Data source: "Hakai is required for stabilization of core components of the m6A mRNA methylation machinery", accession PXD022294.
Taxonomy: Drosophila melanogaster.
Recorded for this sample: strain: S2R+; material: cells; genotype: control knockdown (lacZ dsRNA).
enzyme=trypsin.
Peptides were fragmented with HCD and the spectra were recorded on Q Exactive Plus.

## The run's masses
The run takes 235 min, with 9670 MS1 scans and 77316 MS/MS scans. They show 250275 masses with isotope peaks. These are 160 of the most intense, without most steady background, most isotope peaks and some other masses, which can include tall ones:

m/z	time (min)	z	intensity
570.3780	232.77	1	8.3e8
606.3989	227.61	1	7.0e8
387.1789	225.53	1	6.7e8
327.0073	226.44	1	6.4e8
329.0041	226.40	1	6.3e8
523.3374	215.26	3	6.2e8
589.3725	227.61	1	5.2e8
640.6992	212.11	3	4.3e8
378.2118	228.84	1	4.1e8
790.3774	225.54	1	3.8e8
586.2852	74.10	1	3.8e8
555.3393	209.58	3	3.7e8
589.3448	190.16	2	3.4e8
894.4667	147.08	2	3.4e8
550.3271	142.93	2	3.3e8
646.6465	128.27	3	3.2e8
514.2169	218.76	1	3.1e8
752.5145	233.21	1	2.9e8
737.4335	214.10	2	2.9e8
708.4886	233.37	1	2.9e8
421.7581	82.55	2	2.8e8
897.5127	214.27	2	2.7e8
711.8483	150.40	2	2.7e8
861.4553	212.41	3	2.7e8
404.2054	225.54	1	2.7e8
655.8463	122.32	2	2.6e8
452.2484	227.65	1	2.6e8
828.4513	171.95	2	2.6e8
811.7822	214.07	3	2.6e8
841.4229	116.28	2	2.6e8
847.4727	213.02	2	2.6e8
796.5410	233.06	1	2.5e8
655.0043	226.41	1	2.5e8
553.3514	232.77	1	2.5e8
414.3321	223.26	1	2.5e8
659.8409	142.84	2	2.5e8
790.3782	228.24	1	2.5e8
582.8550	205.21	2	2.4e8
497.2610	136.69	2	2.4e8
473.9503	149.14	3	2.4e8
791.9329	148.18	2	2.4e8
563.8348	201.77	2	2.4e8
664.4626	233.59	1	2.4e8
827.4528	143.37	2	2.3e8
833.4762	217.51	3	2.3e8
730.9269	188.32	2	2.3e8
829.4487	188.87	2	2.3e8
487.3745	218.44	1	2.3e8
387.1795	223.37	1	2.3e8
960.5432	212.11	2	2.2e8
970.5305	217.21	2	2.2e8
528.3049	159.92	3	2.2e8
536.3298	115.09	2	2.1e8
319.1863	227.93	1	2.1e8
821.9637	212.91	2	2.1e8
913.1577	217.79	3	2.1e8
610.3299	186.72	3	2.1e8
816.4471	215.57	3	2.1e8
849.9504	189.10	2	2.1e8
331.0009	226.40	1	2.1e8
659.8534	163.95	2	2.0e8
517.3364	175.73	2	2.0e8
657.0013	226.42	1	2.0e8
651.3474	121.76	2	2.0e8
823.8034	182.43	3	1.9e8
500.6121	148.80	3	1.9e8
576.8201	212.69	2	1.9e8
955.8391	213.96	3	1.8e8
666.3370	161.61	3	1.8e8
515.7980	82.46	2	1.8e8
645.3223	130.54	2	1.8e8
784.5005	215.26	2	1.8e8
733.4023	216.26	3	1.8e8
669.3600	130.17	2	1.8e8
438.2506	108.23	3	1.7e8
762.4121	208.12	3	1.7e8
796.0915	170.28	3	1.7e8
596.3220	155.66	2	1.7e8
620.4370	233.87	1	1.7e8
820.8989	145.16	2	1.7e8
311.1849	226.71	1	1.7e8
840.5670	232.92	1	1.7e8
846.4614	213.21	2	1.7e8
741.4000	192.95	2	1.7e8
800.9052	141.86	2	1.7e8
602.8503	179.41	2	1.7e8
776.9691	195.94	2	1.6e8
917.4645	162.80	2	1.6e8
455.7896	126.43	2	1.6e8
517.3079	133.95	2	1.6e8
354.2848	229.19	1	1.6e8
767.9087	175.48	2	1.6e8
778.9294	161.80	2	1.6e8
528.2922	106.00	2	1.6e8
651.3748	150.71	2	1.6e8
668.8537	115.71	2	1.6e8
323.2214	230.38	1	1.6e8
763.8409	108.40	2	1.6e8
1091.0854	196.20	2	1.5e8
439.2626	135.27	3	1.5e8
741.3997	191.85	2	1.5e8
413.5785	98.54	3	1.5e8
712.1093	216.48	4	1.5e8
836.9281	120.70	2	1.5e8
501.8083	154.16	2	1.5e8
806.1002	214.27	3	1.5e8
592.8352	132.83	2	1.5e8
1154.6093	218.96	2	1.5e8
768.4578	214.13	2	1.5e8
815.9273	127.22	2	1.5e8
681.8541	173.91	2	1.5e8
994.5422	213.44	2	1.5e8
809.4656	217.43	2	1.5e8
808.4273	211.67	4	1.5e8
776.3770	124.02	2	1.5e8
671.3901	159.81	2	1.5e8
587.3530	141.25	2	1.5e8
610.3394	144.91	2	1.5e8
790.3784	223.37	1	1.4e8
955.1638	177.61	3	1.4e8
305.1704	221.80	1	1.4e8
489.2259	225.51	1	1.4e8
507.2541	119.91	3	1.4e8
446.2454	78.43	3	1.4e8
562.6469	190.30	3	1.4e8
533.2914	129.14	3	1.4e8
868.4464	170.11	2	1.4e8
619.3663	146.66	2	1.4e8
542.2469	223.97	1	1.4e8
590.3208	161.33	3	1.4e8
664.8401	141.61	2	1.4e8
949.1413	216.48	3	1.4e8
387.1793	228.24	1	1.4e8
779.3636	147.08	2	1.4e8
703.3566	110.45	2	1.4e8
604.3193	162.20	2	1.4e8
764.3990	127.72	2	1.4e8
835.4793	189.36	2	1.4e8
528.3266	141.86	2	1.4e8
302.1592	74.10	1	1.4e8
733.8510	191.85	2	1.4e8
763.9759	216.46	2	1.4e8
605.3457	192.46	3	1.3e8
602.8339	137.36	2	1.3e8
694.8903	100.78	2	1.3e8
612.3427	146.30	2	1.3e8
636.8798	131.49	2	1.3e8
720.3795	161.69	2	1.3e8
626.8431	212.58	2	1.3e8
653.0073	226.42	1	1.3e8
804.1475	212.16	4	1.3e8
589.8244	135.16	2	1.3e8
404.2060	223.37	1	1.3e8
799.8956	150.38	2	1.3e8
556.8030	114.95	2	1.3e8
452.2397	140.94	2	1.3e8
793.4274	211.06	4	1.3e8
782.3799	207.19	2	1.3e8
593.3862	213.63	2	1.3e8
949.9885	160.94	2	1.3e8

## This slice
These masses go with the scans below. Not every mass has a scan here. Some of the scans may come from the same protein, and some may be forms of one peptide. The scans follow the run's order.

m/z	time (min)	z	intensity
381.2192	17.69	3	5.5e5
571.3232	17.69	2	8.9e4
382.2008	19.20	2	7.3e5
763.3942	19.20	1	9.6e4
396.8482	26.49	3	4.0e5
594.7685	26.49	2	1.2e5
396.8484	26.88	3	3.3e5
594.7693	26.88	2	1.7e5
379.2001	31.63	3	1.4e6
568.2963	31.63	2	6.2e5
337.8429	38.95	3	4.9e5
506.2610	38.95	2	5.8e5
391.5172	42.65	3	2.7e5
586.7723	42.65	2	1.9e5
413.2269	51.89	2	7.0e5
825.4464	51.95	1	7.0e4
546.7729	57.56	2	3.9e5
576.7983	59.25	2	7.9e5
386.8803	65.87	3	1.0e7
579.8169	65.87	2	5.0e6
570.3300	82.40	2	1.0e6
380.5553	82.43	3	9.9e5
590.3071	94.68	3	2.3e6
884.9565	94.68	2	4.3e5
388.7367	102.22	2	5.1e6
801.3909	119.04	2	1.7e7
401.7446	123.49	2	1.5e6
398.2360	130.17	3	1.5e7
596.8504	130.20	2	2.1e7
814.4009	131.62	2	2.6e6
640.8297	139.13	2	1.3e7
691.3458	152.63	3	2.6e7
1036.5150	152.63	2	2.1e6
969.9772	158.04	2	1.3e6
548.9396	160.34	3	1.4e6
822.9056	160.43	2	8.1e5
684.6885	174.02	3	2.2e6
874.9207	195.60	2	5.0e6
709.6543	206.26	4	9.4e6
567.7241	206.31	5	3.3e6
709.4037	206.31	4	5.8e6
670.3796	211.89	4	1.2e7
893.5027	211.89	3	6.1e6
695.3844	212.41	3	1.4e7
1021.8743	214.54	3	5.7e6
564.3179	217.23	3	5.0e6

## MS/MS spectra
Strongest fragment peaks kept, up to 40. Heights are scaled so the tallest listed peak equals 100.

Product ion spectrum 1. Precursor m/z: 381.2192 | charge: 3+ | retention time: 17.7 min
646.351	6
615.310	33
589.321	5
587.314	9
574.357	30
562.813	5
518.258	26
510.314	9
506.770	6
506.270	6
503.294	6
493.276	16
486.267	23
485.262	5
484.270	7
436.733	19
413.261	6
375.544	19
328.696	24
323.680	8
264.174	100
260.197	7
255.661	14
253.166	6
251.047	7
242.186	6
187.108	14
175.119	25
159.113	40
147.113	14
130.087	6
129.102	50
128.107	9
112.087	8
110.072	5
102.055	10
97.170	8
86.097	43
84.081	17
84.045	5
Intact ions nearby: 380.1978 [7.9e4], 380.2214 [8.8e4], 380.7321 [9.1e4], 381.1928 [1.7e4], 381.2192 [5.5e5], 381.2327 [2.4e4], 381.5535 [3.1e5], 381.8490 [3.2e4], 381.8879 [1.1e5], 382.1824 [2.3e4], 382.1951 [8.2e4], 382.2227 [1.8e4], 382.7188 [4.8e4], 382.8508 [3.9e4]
Annotation: 175.12 = y1, 264.17 = y4^2, 328.70 = y5^2, 436.73 = y7^2, 486.27 = b4, 615.31 = b5, 484.27 = b8^2, 413.26 = y3-17, 510.31 = y4-17, 255.66 = y4-17^2, 506.27 = y8-17^2, 253.17 = b2-17, 587.31 = a5, 375.54 = prec-17^3, 84.05 = imm E-18, 86.10 = imm L/I, 102.06 = imm E, 112.09 = imm R-17, 506.77 = y8-17^2 iso1
Assignment: LRSEEPVRR
Reliability: 99%

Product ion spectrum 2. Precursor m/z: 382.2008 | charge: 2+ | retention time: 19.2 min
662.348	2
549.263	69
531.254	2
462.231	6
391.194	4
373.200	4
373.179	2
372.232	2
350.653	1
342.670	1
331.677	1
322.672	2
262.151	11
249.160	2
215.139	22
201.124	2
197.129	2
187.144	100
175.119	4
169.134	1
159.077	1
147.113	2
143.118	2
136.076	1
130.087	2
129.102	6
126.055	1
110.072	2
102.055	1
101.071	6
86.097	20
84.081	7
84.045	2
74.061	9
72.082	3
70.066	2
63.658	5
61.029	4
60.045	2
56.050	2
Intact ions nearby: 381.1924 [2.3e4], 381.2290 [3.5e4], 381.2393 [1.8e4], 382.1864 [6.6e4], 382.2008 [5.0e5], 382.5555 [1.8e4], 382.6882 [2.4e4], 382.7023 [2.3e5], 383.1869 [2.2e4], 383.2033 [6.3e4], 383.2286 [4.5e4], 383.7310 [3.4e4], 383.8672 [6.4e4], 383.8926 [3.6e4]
Annotation: 175.12 = y1, 262.15 = y2, 391.19 = y3, 462.23 = y4, 549.26 = y5, 662.35 = y6, 331.68 = y6^2, 215.14 = b2, 531.25 = y5-18, 322.67 = y6-18^2, 197.13 = b2-18, 74.06 = a1, 187.14 = a2, 373.20 = prec-18^2, 159.08 = internal SA, 201.12 = internal LS, 60.05 = imm S, 84.05 = imm E-18, 86.10 = imm L/I, 102.06 = imm E
Assignment: TLSAESR
Reliability: 99%

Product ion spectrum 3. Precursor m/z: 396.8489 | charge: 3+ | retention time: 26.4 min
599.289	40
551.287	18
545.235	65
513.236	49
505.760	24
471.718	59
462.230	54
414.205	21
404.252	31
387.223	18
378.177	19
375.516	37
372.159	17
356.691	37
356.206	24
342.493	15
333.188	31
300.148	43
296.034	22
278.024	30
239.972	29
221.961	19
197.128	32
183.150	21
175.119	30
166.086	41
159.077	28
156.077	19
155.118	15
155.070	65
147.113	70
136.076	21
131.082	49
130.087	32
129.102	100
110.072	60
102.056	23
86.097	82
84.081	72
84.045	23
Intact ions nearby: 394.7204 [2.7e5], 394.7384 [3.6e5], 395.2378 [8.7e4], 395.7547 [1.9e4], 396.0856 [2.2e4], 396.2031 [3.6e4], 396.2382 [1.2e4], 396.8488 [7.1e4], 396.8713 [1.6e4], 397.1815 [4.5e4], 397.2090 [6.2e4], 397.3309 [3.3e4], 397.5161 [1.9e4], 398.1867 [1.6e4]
Annotation: 175.12 = y1, 333.19 = y3, 462.23 = y4, 599.29 = y5, 300.15 = y5^2, 356.69 = y6^2, 414.21 = y7^2, 471.72 = y8^2, 545.24 = y9^2, 513.24 = y9-64^2, 375.52 = prec-64^3, 84.05 = imm E-18, 86.10 = imm L/I, 102.06 = imm E, 110.07 = imm H
Assignment: VM(+15.99)DDIHEGTR
Reliability: 99%

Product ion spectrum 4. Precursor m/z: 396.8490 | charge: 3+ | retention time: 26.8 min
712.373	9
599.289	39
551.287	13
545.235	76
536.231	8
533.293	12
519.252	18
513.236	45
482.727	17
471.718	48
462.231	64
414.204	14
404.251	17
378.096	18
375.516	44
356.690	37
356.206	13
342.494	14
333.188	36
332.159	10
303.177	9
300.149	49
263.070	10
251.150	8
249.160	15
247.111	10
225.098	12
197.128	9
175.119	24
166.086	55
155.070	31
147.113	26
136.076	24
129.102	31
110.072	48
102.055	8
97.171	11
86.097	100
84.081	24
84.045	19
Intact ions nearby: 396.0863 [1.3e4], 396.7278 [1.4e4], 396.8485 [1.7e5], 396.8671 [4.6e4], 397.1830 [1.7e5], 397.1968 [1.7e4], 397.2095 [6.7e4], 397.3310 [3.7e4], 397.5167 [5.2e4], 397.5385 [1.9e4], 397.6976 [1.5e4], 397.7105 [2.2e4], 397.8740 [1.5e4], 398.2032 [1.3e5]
The same precursor as scan 3 and at about the same time. Recurring here: that scan's y3, y4, y5, y5^2, y6^2, y7^2, y8^2 and y9^2.
Annotation: 175.12 = y1, 333.19 = y3, 462.23 = y4, 599.29 = y5, 300.15 = y5^2, 712.37 = y6, 356.69 = y6^2, 414.20 = y7^2, 471.72 = y8^2, 545.24 = y9^2, 247.11 = b2, 513.24 = y9-64^2, 536.23 = y9-18^2, 375.52 = prec-64^3, 251.15 = internal IH, 263.07 = internal M(+15.99)D, 378.10 = internal M(+15.99)DD, 84.05 = imm E-18, 86.10 = imm L/I, 102.06 = imm E, 110.07 = imm H
Assignment: VM(+15.99)DDIHEGTR
Reliability: 99%

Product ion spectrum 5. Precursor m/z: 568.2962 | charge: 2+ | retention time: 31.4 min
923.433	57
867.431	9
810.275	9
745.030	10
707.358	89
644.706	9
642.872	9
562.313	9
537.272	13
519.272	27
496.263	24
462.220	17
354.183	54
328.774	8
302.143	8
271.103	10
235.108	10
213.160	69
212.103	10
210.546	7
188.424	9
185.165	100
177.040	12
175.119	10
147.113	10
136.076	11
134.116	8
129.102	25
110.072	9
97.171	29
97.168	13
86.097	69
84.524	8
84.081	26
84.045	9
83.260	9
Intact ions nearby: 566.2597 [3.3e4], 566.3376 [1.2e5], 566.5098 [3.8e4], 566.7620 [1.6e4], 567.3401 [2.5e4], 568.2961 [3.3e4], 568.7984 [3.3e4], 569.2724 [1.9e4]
Annotation: 175.12 = y1, 496.26 = y4, 707.36 = y6, 354.18 = y6^2, 923.43 = y8, 462.22 = y8^2, 213.16 = b2, 185.17 = a2, 212.10 = internal PN, 86.10 = imm L/I, 110.07 = imm H
Assignment: LVTDPNPHSR
Reliability: 90%

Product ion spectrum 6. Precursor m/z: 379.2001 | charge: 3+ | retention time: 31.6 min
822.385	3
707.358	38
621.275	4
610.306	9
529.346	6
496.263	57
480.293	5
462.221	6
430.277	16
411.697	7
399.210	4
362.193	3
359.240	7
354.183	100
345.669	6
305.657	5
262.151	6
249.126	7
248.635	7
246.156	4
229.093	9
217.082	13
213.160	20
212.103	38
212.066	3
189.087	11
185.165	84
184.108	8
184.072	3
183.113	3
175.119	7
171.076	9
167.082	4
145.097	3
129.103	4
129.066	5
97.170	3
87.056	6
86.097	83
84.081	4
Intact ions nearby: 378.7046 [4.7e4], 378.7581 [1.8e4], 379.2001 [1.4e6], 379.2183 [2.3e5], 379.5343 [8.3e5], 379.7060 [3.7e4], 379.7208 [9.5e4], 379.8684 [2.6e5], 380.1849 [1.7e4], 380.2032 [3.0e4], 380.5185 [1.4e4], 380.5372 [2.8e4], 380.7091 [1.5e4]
The same neutral mass as scan 5, in a different charge state and at about the same time. The peaks in common include scan 5's b2, y1, y4, y6, y6^2 and y8^2.
Annotation: 175.12 = y1, 262.15 = y2, 399.21 = y3, 496.26 = y4, 248.64 = y4^2, 610.31 = y5, 305.66 = y5^2, 707.36 = y6, 354.18 = y6^2, 822.39 = y7, 411.70 = y7^2, 462.22 = y8^2, 213.16 = b2, 345.67 = y6-17^2, 185.17 = a2, 184.11 = internal PN-28, 189.09 = internal TD-28, 212.10 = internal PN, 217.08 = internal TD, 86.10 = imm L/I, 87.06 = imm N
Assignment: LVTDPNPHSR
Reliability: 99%

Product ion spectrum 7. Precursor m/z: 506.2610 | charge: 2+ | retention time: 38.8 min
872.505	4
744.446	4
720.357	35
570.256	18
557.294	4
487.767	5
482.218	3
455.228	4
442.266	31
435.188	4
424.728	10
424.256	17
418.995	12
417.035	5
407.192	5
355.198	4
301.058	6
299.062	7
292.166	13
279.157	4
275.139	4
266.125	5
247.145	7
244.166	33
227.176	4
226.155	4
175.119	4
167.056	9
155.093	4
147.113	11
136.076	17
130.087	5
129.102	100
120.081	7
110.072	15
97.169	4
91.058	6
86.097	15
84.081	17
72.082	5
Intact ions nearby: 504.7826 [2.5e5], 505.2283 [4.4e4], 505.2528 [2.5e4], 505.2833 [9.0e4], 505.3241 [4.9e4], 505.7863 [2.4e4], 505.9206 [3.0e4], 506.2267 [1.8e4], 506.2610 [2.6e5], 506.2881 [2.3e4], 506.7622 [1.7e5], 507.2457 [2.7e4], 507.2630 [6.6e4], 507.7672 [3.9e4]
Annotation: 147.11 = y1, 244.17 = y2, 442.27 = y4, 557.29 = y5, 720.36 = y6, 424.73 = y7^2, 292.17 = b2, 455.23 = b3, 570.26 = b4, 129.10 = y1-18, 130.09 = y1-17, 226.16 = y2-18, 424.26 = y4-18, 275.14 = b2-17, 407.19 = internal KYD, 84.08 = imm K-17, 136.08 = imm Y
Assignment: YKYDPTPK
Reliability: 99%

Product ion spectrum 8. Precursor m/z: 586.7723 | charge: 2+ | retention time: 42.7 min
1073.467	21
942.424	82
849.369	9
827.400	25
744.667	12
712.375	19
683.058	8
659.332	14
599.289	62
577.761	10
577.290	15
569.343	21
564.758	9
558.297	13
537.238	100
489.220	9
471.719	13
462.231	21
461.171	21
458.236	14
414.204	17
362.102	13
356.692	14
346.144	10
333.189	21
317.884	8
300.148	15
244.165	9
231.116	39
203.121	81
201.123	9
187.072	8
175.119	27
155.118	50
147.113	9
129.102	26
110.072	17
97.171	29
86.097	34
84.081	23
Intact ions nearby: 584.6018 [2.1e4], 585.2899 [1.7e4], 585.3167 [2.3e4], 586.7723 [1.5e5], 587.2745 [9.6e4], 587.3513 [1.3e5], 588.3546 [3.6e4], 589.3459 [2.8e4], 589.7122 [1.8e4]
Against scan 3, this peptide measures about 15.99 Da lighter. Recurring here: scan 3's y1, y3, y4, y5, y5^2, y6^2, y7^2 and y8^2. Moved by the same mass, divided by the ion's charge: that scan's y9^2 to 537.24.
Annotation: 175.12 = y1, 333.19 = y3, 462.23 = y4, 599.29 = y5, 300.15 = y5^2, 712.38 = y6, 356.69 = y6^2, 827.40 = y7, 414.20 = y7^2, 942.42 = y8, 471.72 = y8^2, 1073.47 = y9, 537.24 = y9^2, 231.12 = b2, 346.14 = b3, 461.17 = b4, 203.12 = a2, 577.76 = prec-18^2, 187.07 = internal EG, 362.10 = internal MDD, 86.10 = imm L/I, 110.07 = imm H
Assignment: VMDDIHEGTR
Reliability: 99%

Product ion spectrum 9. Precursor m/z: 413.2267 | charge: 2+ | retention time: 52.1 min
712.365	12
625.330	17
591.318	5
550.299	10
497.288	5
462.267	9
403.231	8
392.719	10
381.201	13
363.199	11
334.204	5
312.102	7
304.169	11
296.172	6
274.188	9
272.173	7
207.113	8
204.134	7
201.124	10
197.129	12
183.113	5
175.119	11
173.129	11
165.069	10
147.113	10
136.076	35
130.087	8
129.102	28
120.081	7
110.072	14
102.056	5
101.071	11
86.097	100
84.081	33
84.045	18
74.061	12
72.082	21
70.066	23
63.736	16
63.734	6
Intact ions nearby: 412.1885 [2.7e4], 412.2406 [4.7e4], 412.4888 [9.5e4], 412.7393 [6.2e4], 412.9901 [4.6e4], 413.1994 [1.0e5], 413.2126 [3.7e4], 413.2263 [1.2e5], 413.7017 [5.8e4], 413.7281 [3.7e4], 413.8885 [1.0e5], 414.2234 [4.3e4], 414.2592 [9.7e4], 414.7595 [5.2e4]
Annotation: 175.12 = y1, 363.20 = y3, 462.27 = y4, 625.33 = y5, 712.37 = y6, 201.12 = b2, 183.11 = b2-18, 173.13 = a2, 72.08 = imm V, 74.06 = imm T, 86.10 = imm L/I, 136.08 = imm Y
Assignment: LSYVSTR
Reliability: 90%

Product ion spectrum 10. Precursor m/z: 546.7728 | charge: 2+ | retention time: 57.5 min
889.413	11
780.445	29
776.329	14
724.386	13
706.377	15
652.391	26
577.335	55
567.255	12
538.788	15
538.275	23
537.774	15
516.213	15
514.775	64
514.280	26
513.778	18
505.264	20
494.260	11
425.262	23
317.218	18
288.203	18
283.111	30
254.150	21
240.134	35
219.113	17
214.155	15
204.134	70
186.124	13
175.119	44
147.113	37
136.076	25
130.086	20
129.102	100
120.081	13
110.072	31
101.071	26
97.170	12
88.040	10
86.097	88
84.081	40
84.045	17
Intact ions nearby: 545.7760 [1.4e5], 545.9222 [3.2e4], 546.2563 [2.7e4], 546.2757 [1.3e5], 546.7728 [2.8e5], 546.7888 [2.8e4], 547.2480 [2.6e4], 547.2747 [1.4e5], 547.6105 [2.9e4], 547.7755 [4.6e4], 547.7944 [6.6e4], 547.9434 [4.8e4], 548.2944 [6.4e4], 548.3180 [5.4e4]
Annotation: 147.11 = y1, 204.13 = y2, 317.22 = y3, 577.34 = y5, 706.38 = y6, 240.13 = b2, 516.21 = b4, 776.33 = b6, 889.41 = b7, 129.10 = y1-18, 130.09 = y1-17, 186.12 = y2-18, 84.05 = a1, 514.78 = prec-64^2, 537.77 = prec-18^2, 84.08 = imm K-17, 86.10 = imm L/I, 101.07 = imm Q, 136.08 = imm Y
Assignment: (-17.03)-QKM(+15.99)EPYLGK
Reliability: 99%

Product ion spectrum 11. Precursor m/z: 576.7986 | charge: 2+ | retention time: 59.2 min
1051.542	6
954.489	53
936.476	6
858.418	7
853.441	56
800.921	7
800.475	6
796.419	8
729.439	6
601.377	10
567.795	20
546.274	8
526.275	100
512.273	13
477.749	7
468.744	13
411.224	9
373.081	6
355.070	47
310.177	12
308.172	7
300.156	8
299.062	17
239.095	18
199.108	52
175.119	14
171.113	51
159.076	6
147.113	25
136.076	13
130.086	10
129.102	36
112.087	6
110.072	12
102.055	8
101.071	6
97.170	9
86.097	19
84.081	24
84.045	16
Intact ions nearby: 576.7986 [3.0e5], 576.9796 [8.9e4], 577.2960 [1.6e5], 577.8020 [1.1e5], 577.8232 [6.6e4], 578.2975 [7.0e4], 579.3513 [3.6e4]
Annotation: 147.11 = y1, 310.18 = y2, 411.22 = y3, 512.27 = y4, 796.42 = y7, 853.44 = y8, 954.49 = y9, 477.75 = y9^2, 1051.54 = y10, 526.28 = y10^2, 199.11 = b2, 300.16 = b3, 129.10 = y1-18, 130.09 = y1-17, 936.48 = y9-18, 468.74 = y9-18^2, 171.11 = a2, 567.80 = prec-18^2, 159.08 = internal TG, 84.08 = imm K-17, 86.10 = imm L/I, 136.08 = imm Y
Assignment: TPTGGNITTYK
Reliability: 99%

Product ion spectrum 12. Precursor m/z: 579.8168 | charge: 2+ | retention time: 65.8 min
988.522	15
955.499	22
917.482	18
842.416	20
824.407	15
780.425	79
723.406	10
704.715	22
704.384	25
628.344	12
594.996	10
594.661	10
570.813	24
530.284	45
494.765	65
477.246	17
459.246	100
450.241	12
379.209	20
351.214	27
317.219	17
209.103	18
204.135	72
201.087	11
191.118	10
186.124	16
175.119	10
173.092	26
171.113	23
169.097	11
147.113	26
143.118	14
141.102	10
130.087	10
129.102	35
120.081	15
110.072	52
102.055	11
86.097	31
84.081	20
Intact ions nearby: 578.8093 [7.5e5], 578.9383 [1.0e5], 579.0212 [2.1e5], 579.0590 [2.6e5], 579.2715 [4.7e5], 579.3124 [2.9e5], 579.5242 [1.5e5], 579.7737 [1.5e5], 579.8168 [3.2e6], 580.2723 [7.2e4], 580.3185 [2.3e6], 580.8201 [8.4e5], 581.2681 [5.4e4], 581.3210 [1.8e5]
Annotation: 147.11 = y1, 204.14 = y2, 317.22 = y3, 723.41 = y7, 780.43 = y8, 917.48 = y9, 459.25 = y9^2, 988.52 = y10, 494.77 = y10^2, 530.28 = y11^2, 171.11 = b2, 379.21 = b4, 842.42 = b9, 955.50 = b10, 129.10 = y1-18, 130.09 = y1-17, 186.12 = y2-18, 450.24 = y9-18^2, 824.41 = b9-18, 143.12 = a2, 351.21 = a4, 570.81 = prec-18^2, 173.09 = internal TA, 209.10 = internal AH, 84.08 = imm K-17, 86.10 = imm L/I, 110.07 = imm H, 120.08 = imm F
Assignment: VAAHGTASFLGK
Reliability: 99%

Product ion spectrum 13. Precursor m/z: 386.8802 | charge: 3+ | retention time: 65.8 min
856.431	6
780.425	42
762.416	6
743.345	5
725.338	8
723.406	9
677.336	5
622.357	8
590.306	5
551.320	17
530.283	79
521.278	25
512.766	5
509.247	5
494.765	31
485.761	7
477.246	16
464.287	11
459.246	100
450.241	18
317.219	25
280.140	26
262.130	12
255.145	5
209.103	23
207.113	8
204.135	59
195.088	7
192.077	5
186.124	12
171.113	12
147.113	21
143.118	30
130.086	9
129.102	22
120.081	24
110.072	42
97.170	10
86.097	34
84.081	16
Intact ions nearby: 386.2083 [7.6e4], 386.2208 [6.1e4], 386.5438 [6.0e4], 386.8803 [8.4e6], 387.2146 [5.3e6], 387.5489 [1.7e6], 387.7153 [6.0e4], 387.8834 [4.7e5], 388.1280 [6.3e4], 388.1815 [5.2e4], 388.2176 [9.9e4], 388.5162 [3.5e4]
Same neutral mass as scan 12, in a different charge state and at about the same time. Shared peaks include scan 12's y1, y2, y3, y7, y8, y9^2, y10^2 and y11^2.
Annotation: 147.11 = y1, 204.14 = y2, 317.22 = y3, 464.29 = y4, 551.32 = y5, 622.36 = y6, 723.41 = y7, 780.43 = y8, 459.25 = y9^2, 494.77 = y10^2, 530.28 = y11^2, 171.11 = b2, 129.10 = y1-18, 130.09 = y1-17, 186.12 = y2-18, 762.42 = y8-18, 450.24 = y9-18^2, 485.76 = y10-18^2, 521.28 = y11-18^2, 590.31 = b7-18, 677.34 = b8-18, 143.12 = a2, 195.09 = internal HG, 209.10 = internal AH, 280.14 = internal AAH, 84.08 = imm K-17, 86.10 = imm L/I, 110.07 = imm H, 120.08 = imm F
Assignment: VAAHGTASFLGK
Reliability: 99%

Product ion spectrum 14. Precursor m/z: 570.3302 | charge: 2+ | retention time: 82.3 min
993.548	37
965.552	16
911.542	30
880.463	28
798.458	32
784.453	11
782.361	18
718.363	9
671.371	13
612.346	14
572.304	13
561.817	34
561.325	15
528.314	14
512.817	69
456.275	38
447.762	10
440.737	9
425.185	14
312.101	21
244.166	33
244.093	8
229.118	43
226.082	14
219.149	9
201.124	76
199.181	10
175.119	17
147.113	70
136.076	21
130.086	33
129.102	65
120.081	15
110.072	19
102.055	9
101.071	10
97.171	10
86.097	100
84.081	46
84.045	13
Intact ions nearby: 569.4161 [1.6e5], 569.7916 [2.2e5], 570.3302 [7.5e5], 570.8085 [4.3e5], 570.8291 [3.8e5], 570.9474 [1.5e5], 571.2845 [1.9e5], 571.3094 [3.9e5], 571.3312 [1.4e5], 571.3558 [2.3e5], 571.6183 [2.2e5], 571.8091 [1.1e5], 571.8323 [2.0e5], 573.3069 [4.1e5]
Annotation: 147.11 = y1, 528.31 = y5, 798.46 = y7, 911.54 = y8, 456.28 = y8^2, 512.82 = y9^2, 229.12 = b2, 612.35 = b5, 880.46 = b8, 440.74 = b8^2, 993.55 = b9, 129.10 = y1-18, 130.09 = y1-17, 447.76 = y8-17^2, 201.12 = a2, 965.55 = a9, 561.33 = prec-18^2, 561.82 = prec-17^2, 84.08 = imm K-17, 86.10 = imm L/I
Assignment: DLLNRPNGLK
Reliability: 99%

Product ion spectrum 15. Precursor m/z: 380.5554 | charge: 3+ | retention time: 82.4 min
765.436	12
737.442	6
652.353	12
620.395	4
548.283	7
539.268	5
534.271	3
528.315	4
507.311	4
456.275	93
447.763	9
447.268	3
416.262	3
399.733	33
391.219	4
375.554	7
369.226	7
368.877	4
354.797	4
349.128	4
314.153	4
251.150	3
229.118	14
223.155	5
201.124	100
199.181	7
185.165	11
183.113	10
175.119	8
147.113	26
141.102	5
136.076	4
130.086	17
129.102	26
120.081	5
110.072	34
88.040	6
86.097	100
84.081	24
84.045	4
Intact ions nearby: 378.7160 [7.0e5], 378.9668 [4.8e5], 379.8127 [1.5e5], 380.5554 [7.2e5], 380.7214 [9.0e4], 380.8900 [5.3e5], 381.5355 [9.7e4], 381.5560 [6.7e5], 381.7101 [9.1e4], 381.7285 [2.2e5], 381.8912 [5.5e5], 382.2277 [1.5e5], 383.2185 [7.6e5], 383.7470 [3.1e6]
The same neutral mass as scan 14, at another charge and at about the same time. Shared peaks include that scan's b2, y1, y5 and y8^2.
Annotation: 147.11 = y1, 528.32 = y5, 399.73 = y7^2, 456.28 = y8^2, 229.12 = b2, 129.10 = y1-18, 130.09 = y1-17, 391.22 = y7-17^2, 447.76 = y8-17^2, 88.04 = a1, 201.12 = a2, 84.08 = imm K-17, 86.10 = imm L/I
Assignment: DLLNRPNGLK
Reliability: 90%

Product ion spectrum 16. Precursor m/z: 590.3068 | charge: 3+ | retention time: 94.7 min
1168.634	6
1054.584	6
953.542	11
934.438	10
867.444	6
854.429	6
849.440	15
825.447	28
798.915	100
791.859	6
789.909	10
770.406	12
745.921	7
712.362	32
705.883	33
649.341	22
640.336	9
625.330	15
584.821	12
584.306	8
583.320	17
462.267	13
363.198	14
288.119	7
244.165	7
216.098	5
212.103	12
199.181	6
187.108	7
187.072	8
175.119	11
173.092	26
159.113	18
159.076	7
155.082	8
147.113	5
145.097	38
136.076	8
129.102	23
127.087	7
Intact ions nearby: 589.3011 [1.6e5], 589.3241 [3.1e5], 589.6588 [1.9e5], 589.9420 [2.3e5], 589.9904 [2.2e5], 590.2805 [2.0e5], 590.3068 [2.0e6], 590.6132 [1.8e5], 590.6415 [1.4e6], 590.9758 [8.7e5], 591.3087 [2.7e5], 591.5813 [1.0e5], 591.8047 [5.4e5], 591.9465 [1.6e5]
Relative to scan 9, this peptide measures about 943.46 Da heavier. The peaks in common include scan 9's y1, y3, y4, y5 and y6.
Annotation: 175.12 = y1, 363.20 = y3, 462.27 = y4, 625.33 = y5, 712.36 = y6, 825.45 = y7, 953.54 = y8, 1054.58 = y9, 1168.63 = y10, 584.82 = y10^2, 649.34 = y11^2, 705.88 = y12^2, 770.41 = y13^2, 798.92 = y14^2, 849.44 = y15^2, 173.09 = b2, 640.34 = y11-18^2, 789.91 = y14-18^2, 155.08 = b2-18, 212.10 = b3-18, 145.10 = a2, 584.31 = prec-18^3, 159.08 = internal TG, 159.11 = internal VS-28, 187.07 = internal GE, 187.11 = internal VS, 216.10 = internal NT, 288.12 = internal TGE, 136.08 = imm Y
Assignment: ATGELENTKLSYVSTR
Reliability: 99%

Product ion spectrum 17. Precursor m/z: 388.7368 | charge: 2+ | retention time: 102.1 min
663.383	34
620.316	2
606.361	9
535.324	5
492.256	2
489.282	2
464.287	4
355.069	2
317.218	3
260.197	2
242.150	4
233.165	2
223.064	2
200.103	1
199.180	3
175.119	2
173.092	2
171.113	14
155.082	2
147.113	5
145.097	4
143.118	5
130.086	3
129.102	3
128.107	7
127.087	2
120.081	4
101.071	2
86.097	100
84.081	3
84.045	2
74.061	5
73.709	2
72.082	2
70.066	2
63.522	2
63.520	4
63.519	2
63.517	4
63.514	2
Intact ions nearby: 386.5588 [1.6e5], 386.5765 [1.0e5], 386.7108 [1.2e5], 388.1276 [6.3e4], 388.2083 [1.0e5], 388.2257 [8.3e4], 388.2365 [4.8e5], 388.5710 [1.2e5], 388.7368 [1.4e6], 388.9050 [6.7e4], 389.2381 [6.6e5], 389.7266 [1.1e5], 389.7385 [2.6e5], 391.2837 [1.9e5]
Annotation: 147.11 = y1, 260.20 = y2, 317.22 = y3, 464.29 = y4, 535.32 = y5, 606.36 = y6, 663.38 = y7, 171.11 = b2, 242.15 = b3, 129.10 = y1-18, 130.09 = y1-17, 143.12 = a2, 200.10 = internal GAA, 84.08 = imm K-17, 86.10 = imm L/I, 120.08 = imm F
Assignment: LGAAFGLK
Reliability: 99%

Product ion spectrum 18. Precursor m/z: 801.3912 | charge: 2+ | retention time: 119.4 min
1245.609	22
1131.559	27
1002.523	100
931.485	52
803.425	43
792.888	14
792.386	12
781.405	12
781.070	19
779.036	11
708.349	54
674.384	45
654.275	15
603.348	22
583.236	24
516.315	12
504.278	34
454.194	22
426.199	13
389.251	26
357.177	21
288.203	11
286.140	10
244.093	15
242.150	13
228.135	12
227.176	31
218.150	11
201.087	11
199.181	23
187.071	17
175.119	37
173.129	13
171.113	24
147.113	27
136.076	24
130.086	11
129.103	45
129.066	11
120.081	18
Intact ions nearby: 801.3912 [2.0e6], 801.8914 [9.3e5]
Annotation: 175.12 = y1, 288.20 = y2, 389.25 = y3, 504.28 = y4, 603.35 = y5, 674.38 = y6, 803.43 = y7, 931.49 = y8, 1002.52 = y9, 1131.56 = y10, 1245.61 = y11, 171.11 = b2, 242.15 = b3, 357.18 = b4, 454.19 = b5-17, 583.24 = b6-17, 654.28 = b7-17, 792.39 = prec-18^2, 129.07 = internal GA, 187.07 = internal AD, 201.09 = internal EA, 244.09 = internal NE, 286.14 = internal AVD, 792.89 = prec-18^2 iso1
Assignment: LGADNEAQEAVDTLR
Reliability: 99%

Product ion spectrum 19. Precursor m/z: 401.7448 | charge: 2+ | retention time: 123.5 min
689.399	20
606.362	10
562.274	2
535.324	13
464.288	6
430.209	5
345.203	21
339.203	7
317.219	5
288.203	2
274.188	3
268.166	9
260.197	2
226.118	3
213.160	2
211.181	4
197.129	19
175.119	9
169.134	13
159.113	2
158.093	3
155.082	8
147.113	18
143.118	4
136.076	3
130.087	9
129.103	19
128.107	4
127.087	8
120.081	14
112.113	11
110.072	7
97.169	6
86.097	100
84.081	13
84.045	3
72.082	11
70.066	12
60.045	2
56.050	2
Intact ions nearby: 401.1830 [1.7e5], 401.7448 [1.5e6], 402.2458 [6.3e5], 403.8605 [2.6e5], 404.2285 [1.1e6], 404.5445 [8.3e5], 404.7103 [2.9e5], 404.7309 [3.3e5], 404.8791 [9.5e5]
Annotation: none
Assignment: no peptide assigned

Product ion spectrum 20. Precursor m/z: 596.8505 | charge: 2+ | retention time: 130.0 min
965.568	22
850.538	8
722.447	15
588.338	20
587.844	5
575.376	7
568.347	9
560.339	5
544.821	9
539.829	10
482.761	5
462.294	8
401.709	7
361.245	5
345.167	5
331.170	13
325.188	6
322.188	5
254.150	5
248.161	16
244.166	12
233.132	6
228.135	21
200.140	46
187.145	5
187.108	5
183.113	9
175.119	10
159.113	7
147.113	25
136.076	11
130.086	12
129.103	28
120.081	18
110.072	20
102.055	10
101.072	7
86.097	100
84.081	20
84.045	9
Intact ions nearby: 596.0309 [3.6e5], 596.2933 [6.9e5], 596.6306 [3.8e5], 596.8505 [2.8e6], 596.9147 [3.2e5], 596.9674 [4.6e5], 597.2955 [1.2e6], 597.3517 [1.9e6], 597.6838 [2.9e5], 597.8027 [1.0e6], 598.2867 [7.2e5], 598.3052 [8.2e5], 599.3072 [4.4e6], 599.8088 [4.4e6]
Annotation: 147.11 = y1, 248.16 = y2, 361.25 = y3, 462.29 = y4, 575.38 = y5, 722.45 = y6, 850.54 = y7, 965.57 = y8, 539.83 = y9^2, 228.14 = b2, 129.10 = y1-18, 130.09 = y1-17, 200.14 = a2, 587.84 = prec-18^2, 588.34 = prec-17^2, 84.08 = imm K-17, 86.10 = imm L/I, 120.08 = imm F
Assignment: NLDKFLTLTK
Reliability: 99%

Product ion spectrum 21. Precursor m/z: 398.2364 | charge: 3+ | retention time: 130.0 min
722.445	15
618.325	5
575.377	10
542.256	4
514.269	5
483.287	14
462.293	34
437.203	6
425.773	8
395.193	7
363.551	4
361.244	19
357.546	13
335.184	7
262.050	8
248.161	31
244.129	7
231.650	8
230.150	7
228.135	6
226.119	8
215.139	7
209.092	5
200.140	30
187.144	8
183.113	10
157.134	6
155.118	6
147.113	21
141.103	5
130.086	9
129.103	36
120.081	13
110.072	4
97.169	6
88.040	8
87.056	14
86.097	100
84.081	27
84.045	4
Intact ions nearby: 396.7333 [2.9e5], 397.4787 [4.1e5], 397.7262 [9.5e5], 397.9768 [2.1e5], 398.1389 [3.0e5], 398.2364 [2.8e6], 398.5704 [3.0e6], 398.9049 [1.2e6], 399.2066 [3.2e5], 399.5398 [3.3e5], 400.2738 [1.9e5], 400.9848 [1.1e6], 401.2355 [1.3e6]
The same neutral mass as scan 20, in a different charge state and at about the same time. Shared peaks include scan 20's b2, y1, y2, y3, y4, y5 and y6.
Annotation: 147.11 = y1, 248.16 = y2, 361.24 = y3, 462.29 = y4, 231.65 = y4^2, 575.38 = y5, 722.45 = y6, 425.77 = y7^2, 483.29 = y8^2, 228.14 = b2, 618.33 = b5, 129.10 = y1-18, 130.09 = y1-17, 230.15 = y2-18, 87.06 = a1, 200.14 = a2, 187.14 = internal LT-28, 215.14 = internal LT, 244.13 = internal DK, 84.08 = imm K-17, 86.10 = imm L/I, 88.04 = imm D, 120.08 = imm F
Assignment: NLDKFLTLTK
Reliability: 99%

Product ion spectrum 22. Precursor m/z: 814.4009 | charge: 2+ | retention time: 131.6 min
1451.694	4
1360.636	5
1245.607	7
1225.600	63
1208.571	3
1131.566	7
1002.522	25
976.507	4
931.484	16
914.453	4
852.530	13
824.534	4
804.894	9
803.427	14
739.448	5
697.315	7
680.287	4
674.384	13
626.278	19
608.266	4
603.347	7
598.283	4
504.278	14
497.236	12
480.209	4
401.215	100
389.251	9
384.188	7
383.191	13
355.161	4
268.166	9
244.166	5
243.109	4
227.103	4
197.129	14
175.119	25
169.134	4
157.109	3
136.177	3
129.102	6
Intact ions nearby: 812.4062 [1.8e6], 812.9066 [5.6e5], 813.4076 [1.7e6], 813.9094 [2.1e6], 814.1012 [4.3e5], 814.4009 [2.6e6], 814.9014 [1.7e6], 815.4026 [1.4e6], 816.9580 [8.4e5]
Relative to scan 18, the neutral mass is about 26.02 Da heavier. The peaks in common include scan 18's y4, y5, y6, y7, y8, y9, y10 and y11. Shifted by that mass: that scan's b2 to 197.13, b3 to 268.17, b4 to 383.19.
Annotation: 175.12 = y1, 389.25 = y3, 504.28 = y4, 603.35 = y5, 674.38 = y6, 803.43 = y7, 931.48 = y8, 1002.52 = y9, 1131.57 = y10, 1245.61 = y11, 1360.64 = y12, 197.13 = b2, 268.17 = b3, 383.19 = b4, 497.24 = b5, 626.28 = b6, 697.32 = b7, 157.11 = y1-18, 914.45 = y8-17, 480.21 = b5-17, 608.27 = b6-18, 680.29 = b7-17, 169.13 = a2, 598.28 = a6
Assignment: (+26.02)-LGADNEAQEAVDTLR
Reliability: 85%

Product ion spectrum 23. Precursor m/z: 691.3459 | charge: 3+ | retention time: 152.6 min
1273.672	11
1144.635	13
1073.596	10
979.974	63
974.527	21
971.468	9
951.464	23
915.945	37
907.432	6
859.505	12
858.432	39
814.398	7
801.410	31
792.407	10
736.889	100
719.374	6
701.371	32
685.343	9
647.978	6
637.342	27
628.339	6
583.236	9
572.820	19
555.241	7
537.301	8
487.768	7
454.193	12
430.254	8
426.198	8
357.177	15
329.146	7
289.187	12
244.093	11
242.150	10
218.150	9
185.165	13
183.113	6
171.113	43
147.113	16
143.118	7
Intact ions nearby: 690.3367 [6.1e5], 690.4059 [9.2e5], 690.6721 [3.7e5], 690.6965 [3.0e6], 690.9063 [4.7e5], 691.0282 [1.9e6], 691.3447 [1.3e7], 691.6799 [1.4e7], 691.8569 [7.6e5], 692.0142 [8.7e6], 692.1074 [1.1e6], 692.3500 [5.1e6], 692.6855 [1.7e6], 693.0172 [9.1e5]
Against scan 18, this peptide measures about 470.25 Da heavier. Shared peaks include that scan's b2, b3 and b4. Shifted by that mass: scan 18's y3 to 859.51 (y8 here), y4 to 974.53 (y9 here), y5 to 1073.60 (y10 here), y6 to 1144.64 (y11 here), y7 to 1273.67 (y12 here).
Annotation: 147.11 = y1, 218.15 = y2, 289.19 = y3, 859.51 = y8, 430.25 = y8^2, 974.53 = y9, 487.77 = y9^2, 1073.60 = y10, 537.30 = y10^2, 1144.64 = y11, 572.82 = y11^2, 1273.67 = y12, 637.34 = y12^2, 701.37 = y13^2, 736.89 = y14^2, 801.41 = y15^2, 858.43 = y16^2, 915.95 = y17^2, 951.46 = y18^2, 979.97 = y19^2, 171.11 = b2, 242.15 = b3, 357.18 = b4, 628.34 = y6-17, 792.41 = y15-18^2, 907.43 = y17-17^2, 971.47 = y19-17^2, 454.19 = b5-17, 583.24 = b6-17, 143.12 = a2, 685.34 = prec-18^3, 244.09 = internal NE, 329.15 = internal EAQ
Assignment: LGADNEAQEAVDTLRAEAAK
Reliability: 99%

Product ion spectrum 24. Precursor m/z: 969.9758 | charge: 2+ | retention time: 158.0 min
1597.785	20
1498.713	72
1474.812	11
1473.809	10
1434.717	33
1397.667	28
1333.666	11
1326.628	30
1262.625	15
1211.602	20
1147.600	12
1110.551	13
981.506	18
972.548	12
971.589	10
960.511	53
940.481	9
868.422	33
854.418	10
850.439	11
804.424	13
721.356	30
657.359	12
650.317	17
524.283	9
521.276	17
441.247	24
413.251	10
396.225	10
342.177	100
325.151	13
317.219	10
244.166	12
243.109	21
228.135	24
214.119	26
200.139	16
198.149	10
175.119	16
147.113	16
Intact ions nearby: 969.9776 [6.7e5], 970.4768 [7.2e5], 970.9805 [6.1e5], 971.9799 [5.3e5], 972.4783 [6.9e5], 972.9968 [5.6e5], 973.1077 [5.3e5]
Annotation: 147.11 = y1, 317.22 = y3, 521.28 = y5, 650.32 = y6, 721.36 = y7, 868.42 = y8, 981.51 = y9, 1110.55 = y10, 1211.60 = y11, 1326.63 = y12, 1397.67 = y13, 1498.71 = y14, 1597.79 = y15, 214.12 = b2, 342.18 = b3, 441.25 = b4, 657.36 = y7-64, 804.42 = y8-64, 1147.60 = y11-64, 1262.63 = y12-64, 1333.67 = y13-64, 1434.72 = y14-64, 854.42 = y16-18^2, 325.15 = b3-17, 524.28 = b5-18, 413.25 = a4, 200.14 = internal QV-28, 228.14 = internal QV, 243.11 = internal NQ
Assignment: VNQVTADTELFAEGM(+15.99)LGK
Reliability: 99%

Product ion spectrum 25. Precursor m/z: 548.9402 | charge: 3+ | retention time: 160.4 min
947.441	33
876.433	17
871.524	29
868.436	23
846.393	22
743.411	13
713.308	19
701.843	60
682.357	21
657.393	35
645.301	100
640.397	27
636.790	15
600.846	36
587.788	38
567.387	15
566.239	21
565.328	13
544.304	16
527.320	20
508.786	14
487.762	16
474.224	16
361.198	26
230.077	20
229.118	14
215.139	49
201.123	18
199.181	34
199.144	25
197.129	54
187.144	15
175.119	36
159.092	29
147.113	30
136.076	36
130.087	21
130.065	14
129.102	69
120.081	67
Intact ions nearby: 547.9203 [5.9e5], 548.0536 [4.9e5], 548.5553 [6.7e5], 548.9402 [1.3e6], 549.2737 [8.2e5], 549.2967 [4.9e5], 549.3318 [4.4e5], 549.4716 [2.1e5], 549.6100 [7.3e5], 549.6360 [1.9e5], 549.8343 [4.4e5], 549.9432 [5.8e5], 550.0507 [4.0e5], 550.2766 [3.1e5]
Annotation: 175.12 = y1, 361.20 = y2, 846.39 = y5, 947.44 = y6, 474.22 = y6^2, 587.79 = y8^2, 645.30 = y9^2, 701.84 = y10^2, 636.79 = y9-17^2, 215.14 = a2, 159.09 = imm W
Assignment: ELLDNLTC(+125.05)KEWR
Reliability: 99%

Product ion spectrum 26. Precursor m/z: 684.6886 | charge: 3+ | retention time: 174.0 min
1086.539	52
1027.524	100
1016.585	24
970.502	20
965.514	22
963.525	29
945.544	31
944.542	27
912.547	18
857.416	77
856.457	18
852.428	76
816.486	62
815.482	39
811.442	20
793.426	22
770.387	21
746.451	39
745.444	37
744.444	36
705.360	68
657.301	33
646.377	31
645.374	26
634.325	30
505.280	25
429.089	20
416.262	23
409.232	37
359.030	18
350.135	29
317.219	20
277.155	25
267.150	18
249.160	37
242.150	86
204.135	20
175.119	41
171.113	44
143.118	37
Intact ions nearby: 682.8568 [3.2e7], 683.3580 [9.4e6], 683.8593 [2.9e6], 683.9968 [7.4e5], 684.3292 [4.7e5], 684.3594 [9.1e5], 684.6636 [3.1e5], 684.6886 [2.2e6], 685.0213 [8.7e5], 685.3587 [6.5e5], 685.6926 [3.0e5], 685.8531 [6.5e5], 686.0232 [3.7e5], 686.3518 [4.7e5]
Annotation: 204.14 = y2, 317.22 = y3, 505.28 = y5, 634.33 = y6, 705.36 = y7, 852.43 = y8, 965.51 = y9, 856.46 = b8, 1086.54 = b10
Assignment: KVNQVTADTELFAEGMLGK picked at isotope +1
Reliability: 90%

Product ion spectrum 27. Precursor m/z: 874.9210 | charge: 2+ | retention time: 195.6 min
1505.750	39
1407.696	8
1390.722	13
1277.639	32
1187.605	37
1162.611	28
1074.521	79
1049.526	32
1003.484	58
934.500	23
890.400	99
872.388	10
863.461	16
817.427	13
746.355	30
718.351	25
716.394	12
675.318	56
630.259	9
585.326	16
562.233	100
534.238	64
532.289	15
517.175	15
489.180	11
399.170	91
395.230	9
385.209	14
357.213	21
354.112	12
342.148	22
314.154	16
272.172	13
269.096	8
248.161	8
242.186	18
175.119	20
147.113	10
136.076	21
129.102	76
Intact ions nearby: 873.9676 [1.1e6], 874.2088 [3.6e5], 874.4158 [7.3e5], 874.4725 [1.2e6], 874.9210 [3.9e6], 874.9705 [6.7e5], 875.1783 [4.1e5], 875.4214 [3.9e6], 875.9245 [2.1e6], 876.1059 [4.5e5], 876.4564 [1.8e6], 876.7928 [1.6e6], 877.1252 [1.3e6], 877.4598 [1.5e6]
Annotation: 147.11 = y1, 248.16 = y2, 395.23 = y3, 532.29 = y4, 718.35 = y6, 890.40 = y8, 1003.48 = y9, 1074.52 = y10, 1187.61 = y11, 1407.70 = y13, 342.15 = b2, 399.17 = b3, 562.23 = b4, 675.32 = b5, 746.36 = b6, 129.10 = y1-18, 872.39 = y8-18, 314.15 = a2, 534.24 = a4, 136.08 = imm Y
Assignment: C(+125.05)LGYLAIGDGEHFTK
Reliability: 99%

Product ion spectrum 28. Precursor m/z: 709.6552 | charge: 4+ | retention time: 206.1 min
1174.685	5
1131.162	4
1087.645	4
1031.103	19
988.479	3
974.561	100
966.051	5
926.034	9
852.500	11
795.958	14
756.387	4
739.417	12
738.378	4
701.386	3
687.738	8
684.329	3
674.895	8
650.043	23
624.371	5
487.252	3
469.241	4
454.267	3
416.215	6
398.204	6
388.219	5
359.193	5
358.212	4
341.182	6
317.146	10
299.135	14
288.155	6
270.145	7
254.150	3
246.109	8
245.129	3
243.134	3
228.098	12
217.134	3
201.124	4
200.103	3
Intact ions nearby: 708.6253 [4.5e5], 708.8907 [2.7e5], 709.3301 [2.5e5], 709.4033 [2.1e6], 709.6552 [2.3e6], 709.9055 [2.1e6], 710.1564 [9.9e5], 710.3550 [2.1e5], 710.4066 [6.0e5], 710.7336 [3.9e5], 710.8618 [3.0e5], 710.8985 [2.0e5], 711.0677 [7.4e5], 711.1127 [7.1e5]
Annotation: 624.37 = y11^2, 674.90 = y12^2, 739.42 = y13^2, 795.96 = y14^2, 852.50 = y15^2, 926.03 = y16^2, 974.56 = y17^2, 650.04 = y17^3, 1031.10 = y18^2, 687.74 = y18^3, 1087.65 = y19^2, 1131.16 = y20^2, 1174.69 = y21^2, 246.11 = b3, 317.15 = b4, 416.22 = b5, 487.25 = b6, 966.05 = y17-17^2, 228.10 = b3-18, 299.14 = b4-18, 398.20 = b5-18, 469.24 = b6-18, 756.39 = b9-18, 388.22 = a5, 201.12 = internal SI, 217.13 = internal PF-28, 243.13 = internal LE, 245.13 = internal PF, 270.15 = internal SSI-18, 288.16 = internal SSI, 358.21 = internal LPF, 359.19 = internal ASSI, 454.27 = internal KVPE, 701.39 = internal PFLLET
Assignment: SGTAVASSILPFLLETGVGHKVPEIRR picked at isotope +1
Reliability: 99%

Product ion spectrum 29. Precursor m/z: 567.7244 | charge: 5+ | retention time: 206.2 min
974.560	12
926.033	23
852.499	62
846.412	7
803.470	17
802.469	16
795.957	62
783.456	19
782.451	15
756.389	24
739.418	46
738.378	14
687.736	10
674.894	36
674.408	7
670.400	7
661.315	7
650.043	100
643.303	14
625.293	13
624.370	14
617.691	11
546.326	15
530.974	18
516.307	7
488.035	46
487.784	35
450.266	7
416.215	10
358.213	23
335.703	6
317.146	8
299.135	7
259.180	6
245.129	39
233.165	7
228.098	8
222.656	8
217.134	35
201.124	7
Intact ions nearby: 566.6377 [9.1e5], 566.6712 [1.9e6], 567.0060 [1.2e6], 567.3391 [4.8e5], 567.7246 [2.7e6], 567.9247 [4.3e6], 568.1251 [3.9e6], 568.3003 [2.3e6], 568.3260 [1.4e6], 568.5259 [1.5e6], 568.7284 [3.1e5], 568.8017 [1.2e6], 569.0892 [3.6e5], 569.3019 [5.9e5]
Annotation: 222.66 = y3^2, 670.40 = y5, 335.70 = y5^2, 546.33 = y9^2, 624.37 = y11^2, 674.89 = y12^2, 450.27 = y12^3, 739.42 = y13^2, 795.96 = y14^2, 530.97 = y14^3, 852.50 = y15^2, 926.03 = y16^2, 617.69 = y16^3, 974.56 = y17^2, 650.04 = y17^3, 687.74 = y18^3, 783.46 = y21^3, 317.15 = b4, 416.22 = b5, 661.32 = b8, 228.10 = b3-18, 299.14 = b4-18, 643.30 = b8-18, 756.39 = b9-18, 201.12 = internal SI, 217.13 = internal PF-28, 245.13 = internal PF, 358.21 = internal LPF
Assignment: SGTAVASSILPFLLETGVGHKVPEIRR
Reliability: 99%

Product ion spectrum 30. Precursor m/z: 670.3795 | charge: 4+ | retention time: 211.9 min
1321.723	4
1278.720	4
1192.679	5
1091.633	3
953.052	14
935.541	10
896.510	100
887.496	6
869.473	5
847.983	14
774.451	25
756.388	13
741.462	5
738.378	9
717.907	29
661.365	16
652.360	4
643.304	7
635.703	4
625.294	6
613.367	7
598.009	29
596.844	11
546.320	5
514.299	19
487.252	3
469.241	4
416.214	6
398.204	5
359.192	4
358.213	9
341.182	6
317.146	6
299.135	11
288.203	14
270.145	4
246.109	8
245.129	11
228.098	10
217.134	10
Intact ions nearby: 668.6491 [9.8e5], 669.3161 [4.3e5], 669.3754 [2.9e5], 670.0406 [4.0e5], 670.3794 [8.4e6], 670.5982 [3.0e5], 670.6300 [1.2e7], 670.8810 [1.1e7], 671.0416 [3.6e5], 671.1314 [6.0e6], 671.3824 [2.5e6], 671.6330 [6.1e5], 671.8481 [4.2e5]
Relative to scan 29, the neutral mass is about 156.10 Da lighter. The peaks in common include that scan's b4 and b5. Shifted by that mass, divided by the ion's charge: scan 29's y5 to 514.30 (y4 here), y11^2 to 546.32 (y10^2 here), y12^2 to 596.84 (y11^2 here), y13^2 to 661.37 (y12^2 here), y14^2 to 717.91 (y13^2 here).
Annotation: 288.20 = y2, 514.30 = y4, 613.37 = y5, 741.46 = y6, 935.54 = y8, 1091.63 = y10, 546.32 = y10^2, 1192.68 = y11, 596.84 = y11^2, 1321.72 = y12, 661.37 = y12^2, 717.91 = y13^2, 774.45 = y14^2, 847.98 = y15^2, 896.51 = y16^2, 598.01 = y16^3, 953.05 = y17^2, 635.70 = y17^3, 246.11 = b3, 317.15 = b4, 416.21 = b5, 487.25 = b6, 652.36 = y12-18^2, 228.10 = b3-18, 299.14 = b4-18, 398.20 = b5-18, 469.24 = b6-18, 643.30 = b8-18, 756.39 = b9-18, 869.47 = b10-18, 217.13 = internal PF-28, 245.13 = internal PF, 358.21 = internal LPF, 359.19 = internal ASSI
Assignment: SGTAVASSILPFLLETGVGHKVPEIR
Reliability: 99%

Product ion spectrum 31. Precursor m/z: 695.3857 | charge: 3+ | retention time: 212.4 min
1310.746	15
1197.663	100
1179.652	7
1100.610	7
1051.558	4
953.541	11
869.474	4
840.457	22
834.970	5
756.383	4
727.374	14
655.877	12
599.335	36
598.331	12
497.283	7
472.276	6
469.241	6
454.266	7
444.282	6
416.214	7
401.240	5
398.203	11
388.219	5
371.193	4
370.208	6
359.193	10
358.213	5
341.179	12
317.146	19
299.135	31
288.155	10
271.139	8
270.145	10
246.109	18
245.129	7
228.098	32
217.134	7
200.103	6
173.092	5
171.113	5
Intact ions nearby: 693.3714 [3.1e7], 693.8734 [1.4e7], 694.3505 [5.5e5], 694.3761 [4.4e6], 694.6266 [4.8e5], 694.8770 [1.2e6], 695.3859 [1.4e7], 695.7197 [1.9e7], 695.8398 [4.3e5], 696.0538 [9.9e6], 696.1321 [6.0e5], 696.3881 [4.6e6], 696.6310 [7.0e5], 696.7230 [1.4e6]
Against scan 30, the neutral mass is about 594.35 Da lighter. Shared peaks include that scan's b3, b4 and b5. Shifted by that mass, divided by the ion's charge: scan 30's y10 to 497.28 (y5 here), y11 to 598.33 (y6 here), y12 to 727.37 (y7 here), y16^2 to 599.34 (y11^2 here), y17^2 to 655.88 (y12^2 here).
Annotation: 497.28 = y5, 598.33 = y6, 727.37 = y7, 840.46 = y8, 953.54 = y9, 1100.61 = y10, 1197.66 = y11, 599.34 = y11^2, 1310.75 = y12, 655.88 = y12^2, 834.97 = y16^2, 246.11 = b3, 317.15 = b4, 416.21 = b5, 1179.65 = y11-18, 228.10 = b3-18, 299.14 = b4-18, 398.20 = b5-18, 469.24 = b6-18, 756.38 = b9-18, 869.47 = b10-18, 388.22 = a5, 171.11 = internal AV, 173.09 = internal TA, 217.13 = internal PF-28, 245.13 = internal PF, 270.15 = internal SSI-18, 288.16 = internal SSI, 358.21 = internal LPF, 359.19 = internal ASSI, 401.24 = internal SSIL
Assignment: SGTAVASSILPFLLETGVGHK
Reliability: 99%

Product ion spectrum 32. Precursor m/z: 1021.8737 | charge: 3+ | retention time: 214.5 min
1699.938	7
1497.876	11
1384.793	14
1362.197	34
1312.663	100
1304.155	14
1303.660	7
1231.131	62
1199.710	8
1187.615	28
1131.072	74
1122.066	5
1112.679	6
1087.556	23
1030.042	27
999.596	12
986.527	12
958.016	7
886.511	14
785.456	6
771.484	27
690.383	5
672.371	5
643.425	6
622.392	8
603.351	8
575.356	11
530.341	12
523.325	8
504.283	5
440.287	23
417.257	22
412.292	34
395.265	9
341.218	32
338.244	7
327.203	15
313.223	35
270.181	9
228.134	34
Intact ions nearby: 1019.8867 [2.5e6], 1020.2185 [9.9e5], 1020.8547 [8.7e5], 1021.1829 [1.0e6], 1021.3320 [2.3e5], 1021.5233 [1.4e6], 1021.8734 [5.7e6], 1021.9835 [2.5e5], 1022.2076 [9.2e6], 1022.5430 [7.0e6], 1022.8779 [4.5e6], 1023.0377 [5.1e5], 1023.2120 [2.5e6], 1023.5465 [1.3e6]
Annotation: 417.26 = y4, 530.34 = y5, 643.43 = y6, 771.48 = y7, 886.51 = y8, 999.60 = y9, 1112.68 = y10, 1199.71 = y11, 1384.79 = y13, 1497.88 = y14, 1699.94 = y16, 958.02 = y18^2, 986.53 = y19^2, 1030.04 = y20^2, 1087.56 = y21^2, 1131.07 = y22^2, 1187.62 = y23^2, 1231.13 = y24^2, 1312.66 = y25^2, 1362.20 = y26^2, 228.13 = b3, 341.22 = b4, 440.29 = b5, 603.35 = b6, 690.38 = b7, 1122.07 = y22-18^2, 1303.66 = y25-18^2, 1304.16 = y25-17^2, 672.37 = b7-18, 785.46 = b8-18, 313.22 = a4, 412.29 = a5, 575.36 = a6, 270.18 = internal GLV
Assignment: GLGLVYSISDSGSQSDLANSLLDQLIGGKR
Reliability: 99%

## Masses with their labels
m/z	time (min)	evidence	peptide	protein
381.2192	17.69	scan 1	LRSEEPVRR	CG8858
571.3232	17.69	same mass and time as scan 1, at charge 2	LRSEEPVRR	CG8858
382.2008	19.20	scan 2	TLSAESR	CG8858
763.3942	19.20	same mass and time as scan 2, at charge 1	TLSAESR	CG8858
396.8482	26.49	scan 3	VM(+15.99)DDIHEGTR	CG8858
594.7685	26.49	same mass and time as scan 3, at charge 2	VM(+15.99)DDIHEGTR	CG8858
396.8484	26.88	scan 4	VM(+15.99)DDIHEGTR	CG8858
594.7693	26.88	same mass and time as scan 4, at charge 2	VM(+15.99)DDIHEGTR	CG8858
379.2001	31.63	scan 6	LVTDPNPHSR	CG8858
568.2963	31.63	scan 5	LVTDPNPHSR	CG8858
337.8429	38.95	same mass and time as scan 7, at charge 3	YKYDPTPK	CG8858
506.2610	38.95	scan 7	YKYDPTPK	CG8858
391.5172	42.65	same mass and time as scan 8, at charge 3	VMDDIHEGTR	CG8858
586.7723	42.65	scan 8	VMDDIHEGTR	CG8858
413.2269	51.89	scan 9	LSYVSTR	CG8858
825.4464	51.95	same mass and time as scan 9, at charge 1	LSYVSTR	CG8858
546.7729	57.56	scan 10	(-17.03)-QKM(+15.99)EPYLGK	CG8858
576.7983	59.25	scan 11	TPTGGNITTYK	CG8858
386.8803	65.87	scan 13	VAAHGTASFLGK	CG8858
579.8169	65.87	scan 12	VAAHGTASFLGK	CG8858
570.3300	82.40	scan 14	DLLNRPNGLK	CG8858
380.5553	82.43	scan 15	DLLNRPNGLK	CG8858
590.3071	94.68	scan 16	ATGELENTKLSYVSTR	CG8858
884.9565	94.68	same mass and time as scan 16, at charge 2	ATGELENTKLSYVSTR	CG8858
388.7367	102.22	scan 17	LGAAFGLK	CG8858
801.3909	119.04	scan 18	LGADNEAQEAVDTLR	CG8858
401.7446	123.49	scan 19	unknown	-
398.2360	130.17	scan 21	NLDKFLTLTK	CG8858
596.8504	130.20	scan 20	NLDKFLTLTK	CG8858
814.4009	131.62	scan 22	(+26.02)-LGADNEAQEAVDTLR	CG8858
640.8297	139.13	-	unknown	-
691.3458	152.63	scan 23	LGADNEAQEAVDTLRAEAAK	CG8858
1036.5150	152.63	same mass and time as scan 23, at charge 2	LGADNEAQEAVDTLRAEAAK	CG8858
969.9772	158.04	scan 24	VNQVTADTELFAEGM(+15.99)LGK	CG8858
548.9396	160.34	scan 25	ELLDNLTC(+125.05)KEWR	CG8858
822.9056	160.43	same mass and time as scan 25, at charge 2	ELLDNLTC(+125.05)KEWR	CG8858
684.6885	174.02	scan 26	KVNQVTADTELFAEGMLGK picked at isotope +1	CG8858
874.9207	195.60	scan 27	C(+125.05)LGYLAIGDGEHFTK	CG8858
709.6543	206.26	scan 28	SGTAVASSILPFLLETGVGHKVPEIRR picked at isotope +1	CG8858
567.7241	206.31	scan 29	SGTAVASSILPFLLETGVGHKVPEIRR	CG8858
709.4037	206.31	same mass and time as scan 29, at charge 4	SGTAVASSILPFLLETGVGHKVPEIRR	CG8858
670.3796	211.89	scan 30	SGTAVASSILPFLLETGVGHKVPEIR	CG8858
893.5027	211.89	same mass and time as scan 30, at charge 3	SGTAVASSILPFLLETGVGHKVPEIR	CG8858
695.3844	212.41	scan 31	SGTAVASSILPFLLETGVGHK	CG8858
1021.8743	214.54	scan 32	GLGLVYSISDSGSQSDLANSLLDQLIGGKR	CG8858
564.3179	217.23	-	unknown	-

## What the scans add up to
- Scans 1, 2, 3, 4, 5, 6, 7, 8, 9, 10, 11, 12, 13, 14, 15, 16, 17, 18, 20, 21, 22, 23, 24, 25, 26, 27, 28, 29, 30, 31 and 32: 23 peptides of Proteasome-associated protein ECM29 homolog (CG8858, Q9V677). These scans cover residues 872-886, 888-897, 950-959, 1008-1067, 1099-1122, 1130-1137, 1167-1178, 1189-1207, 1234-1255, 1268-1294 and 1325-1360 of its 1890 residues.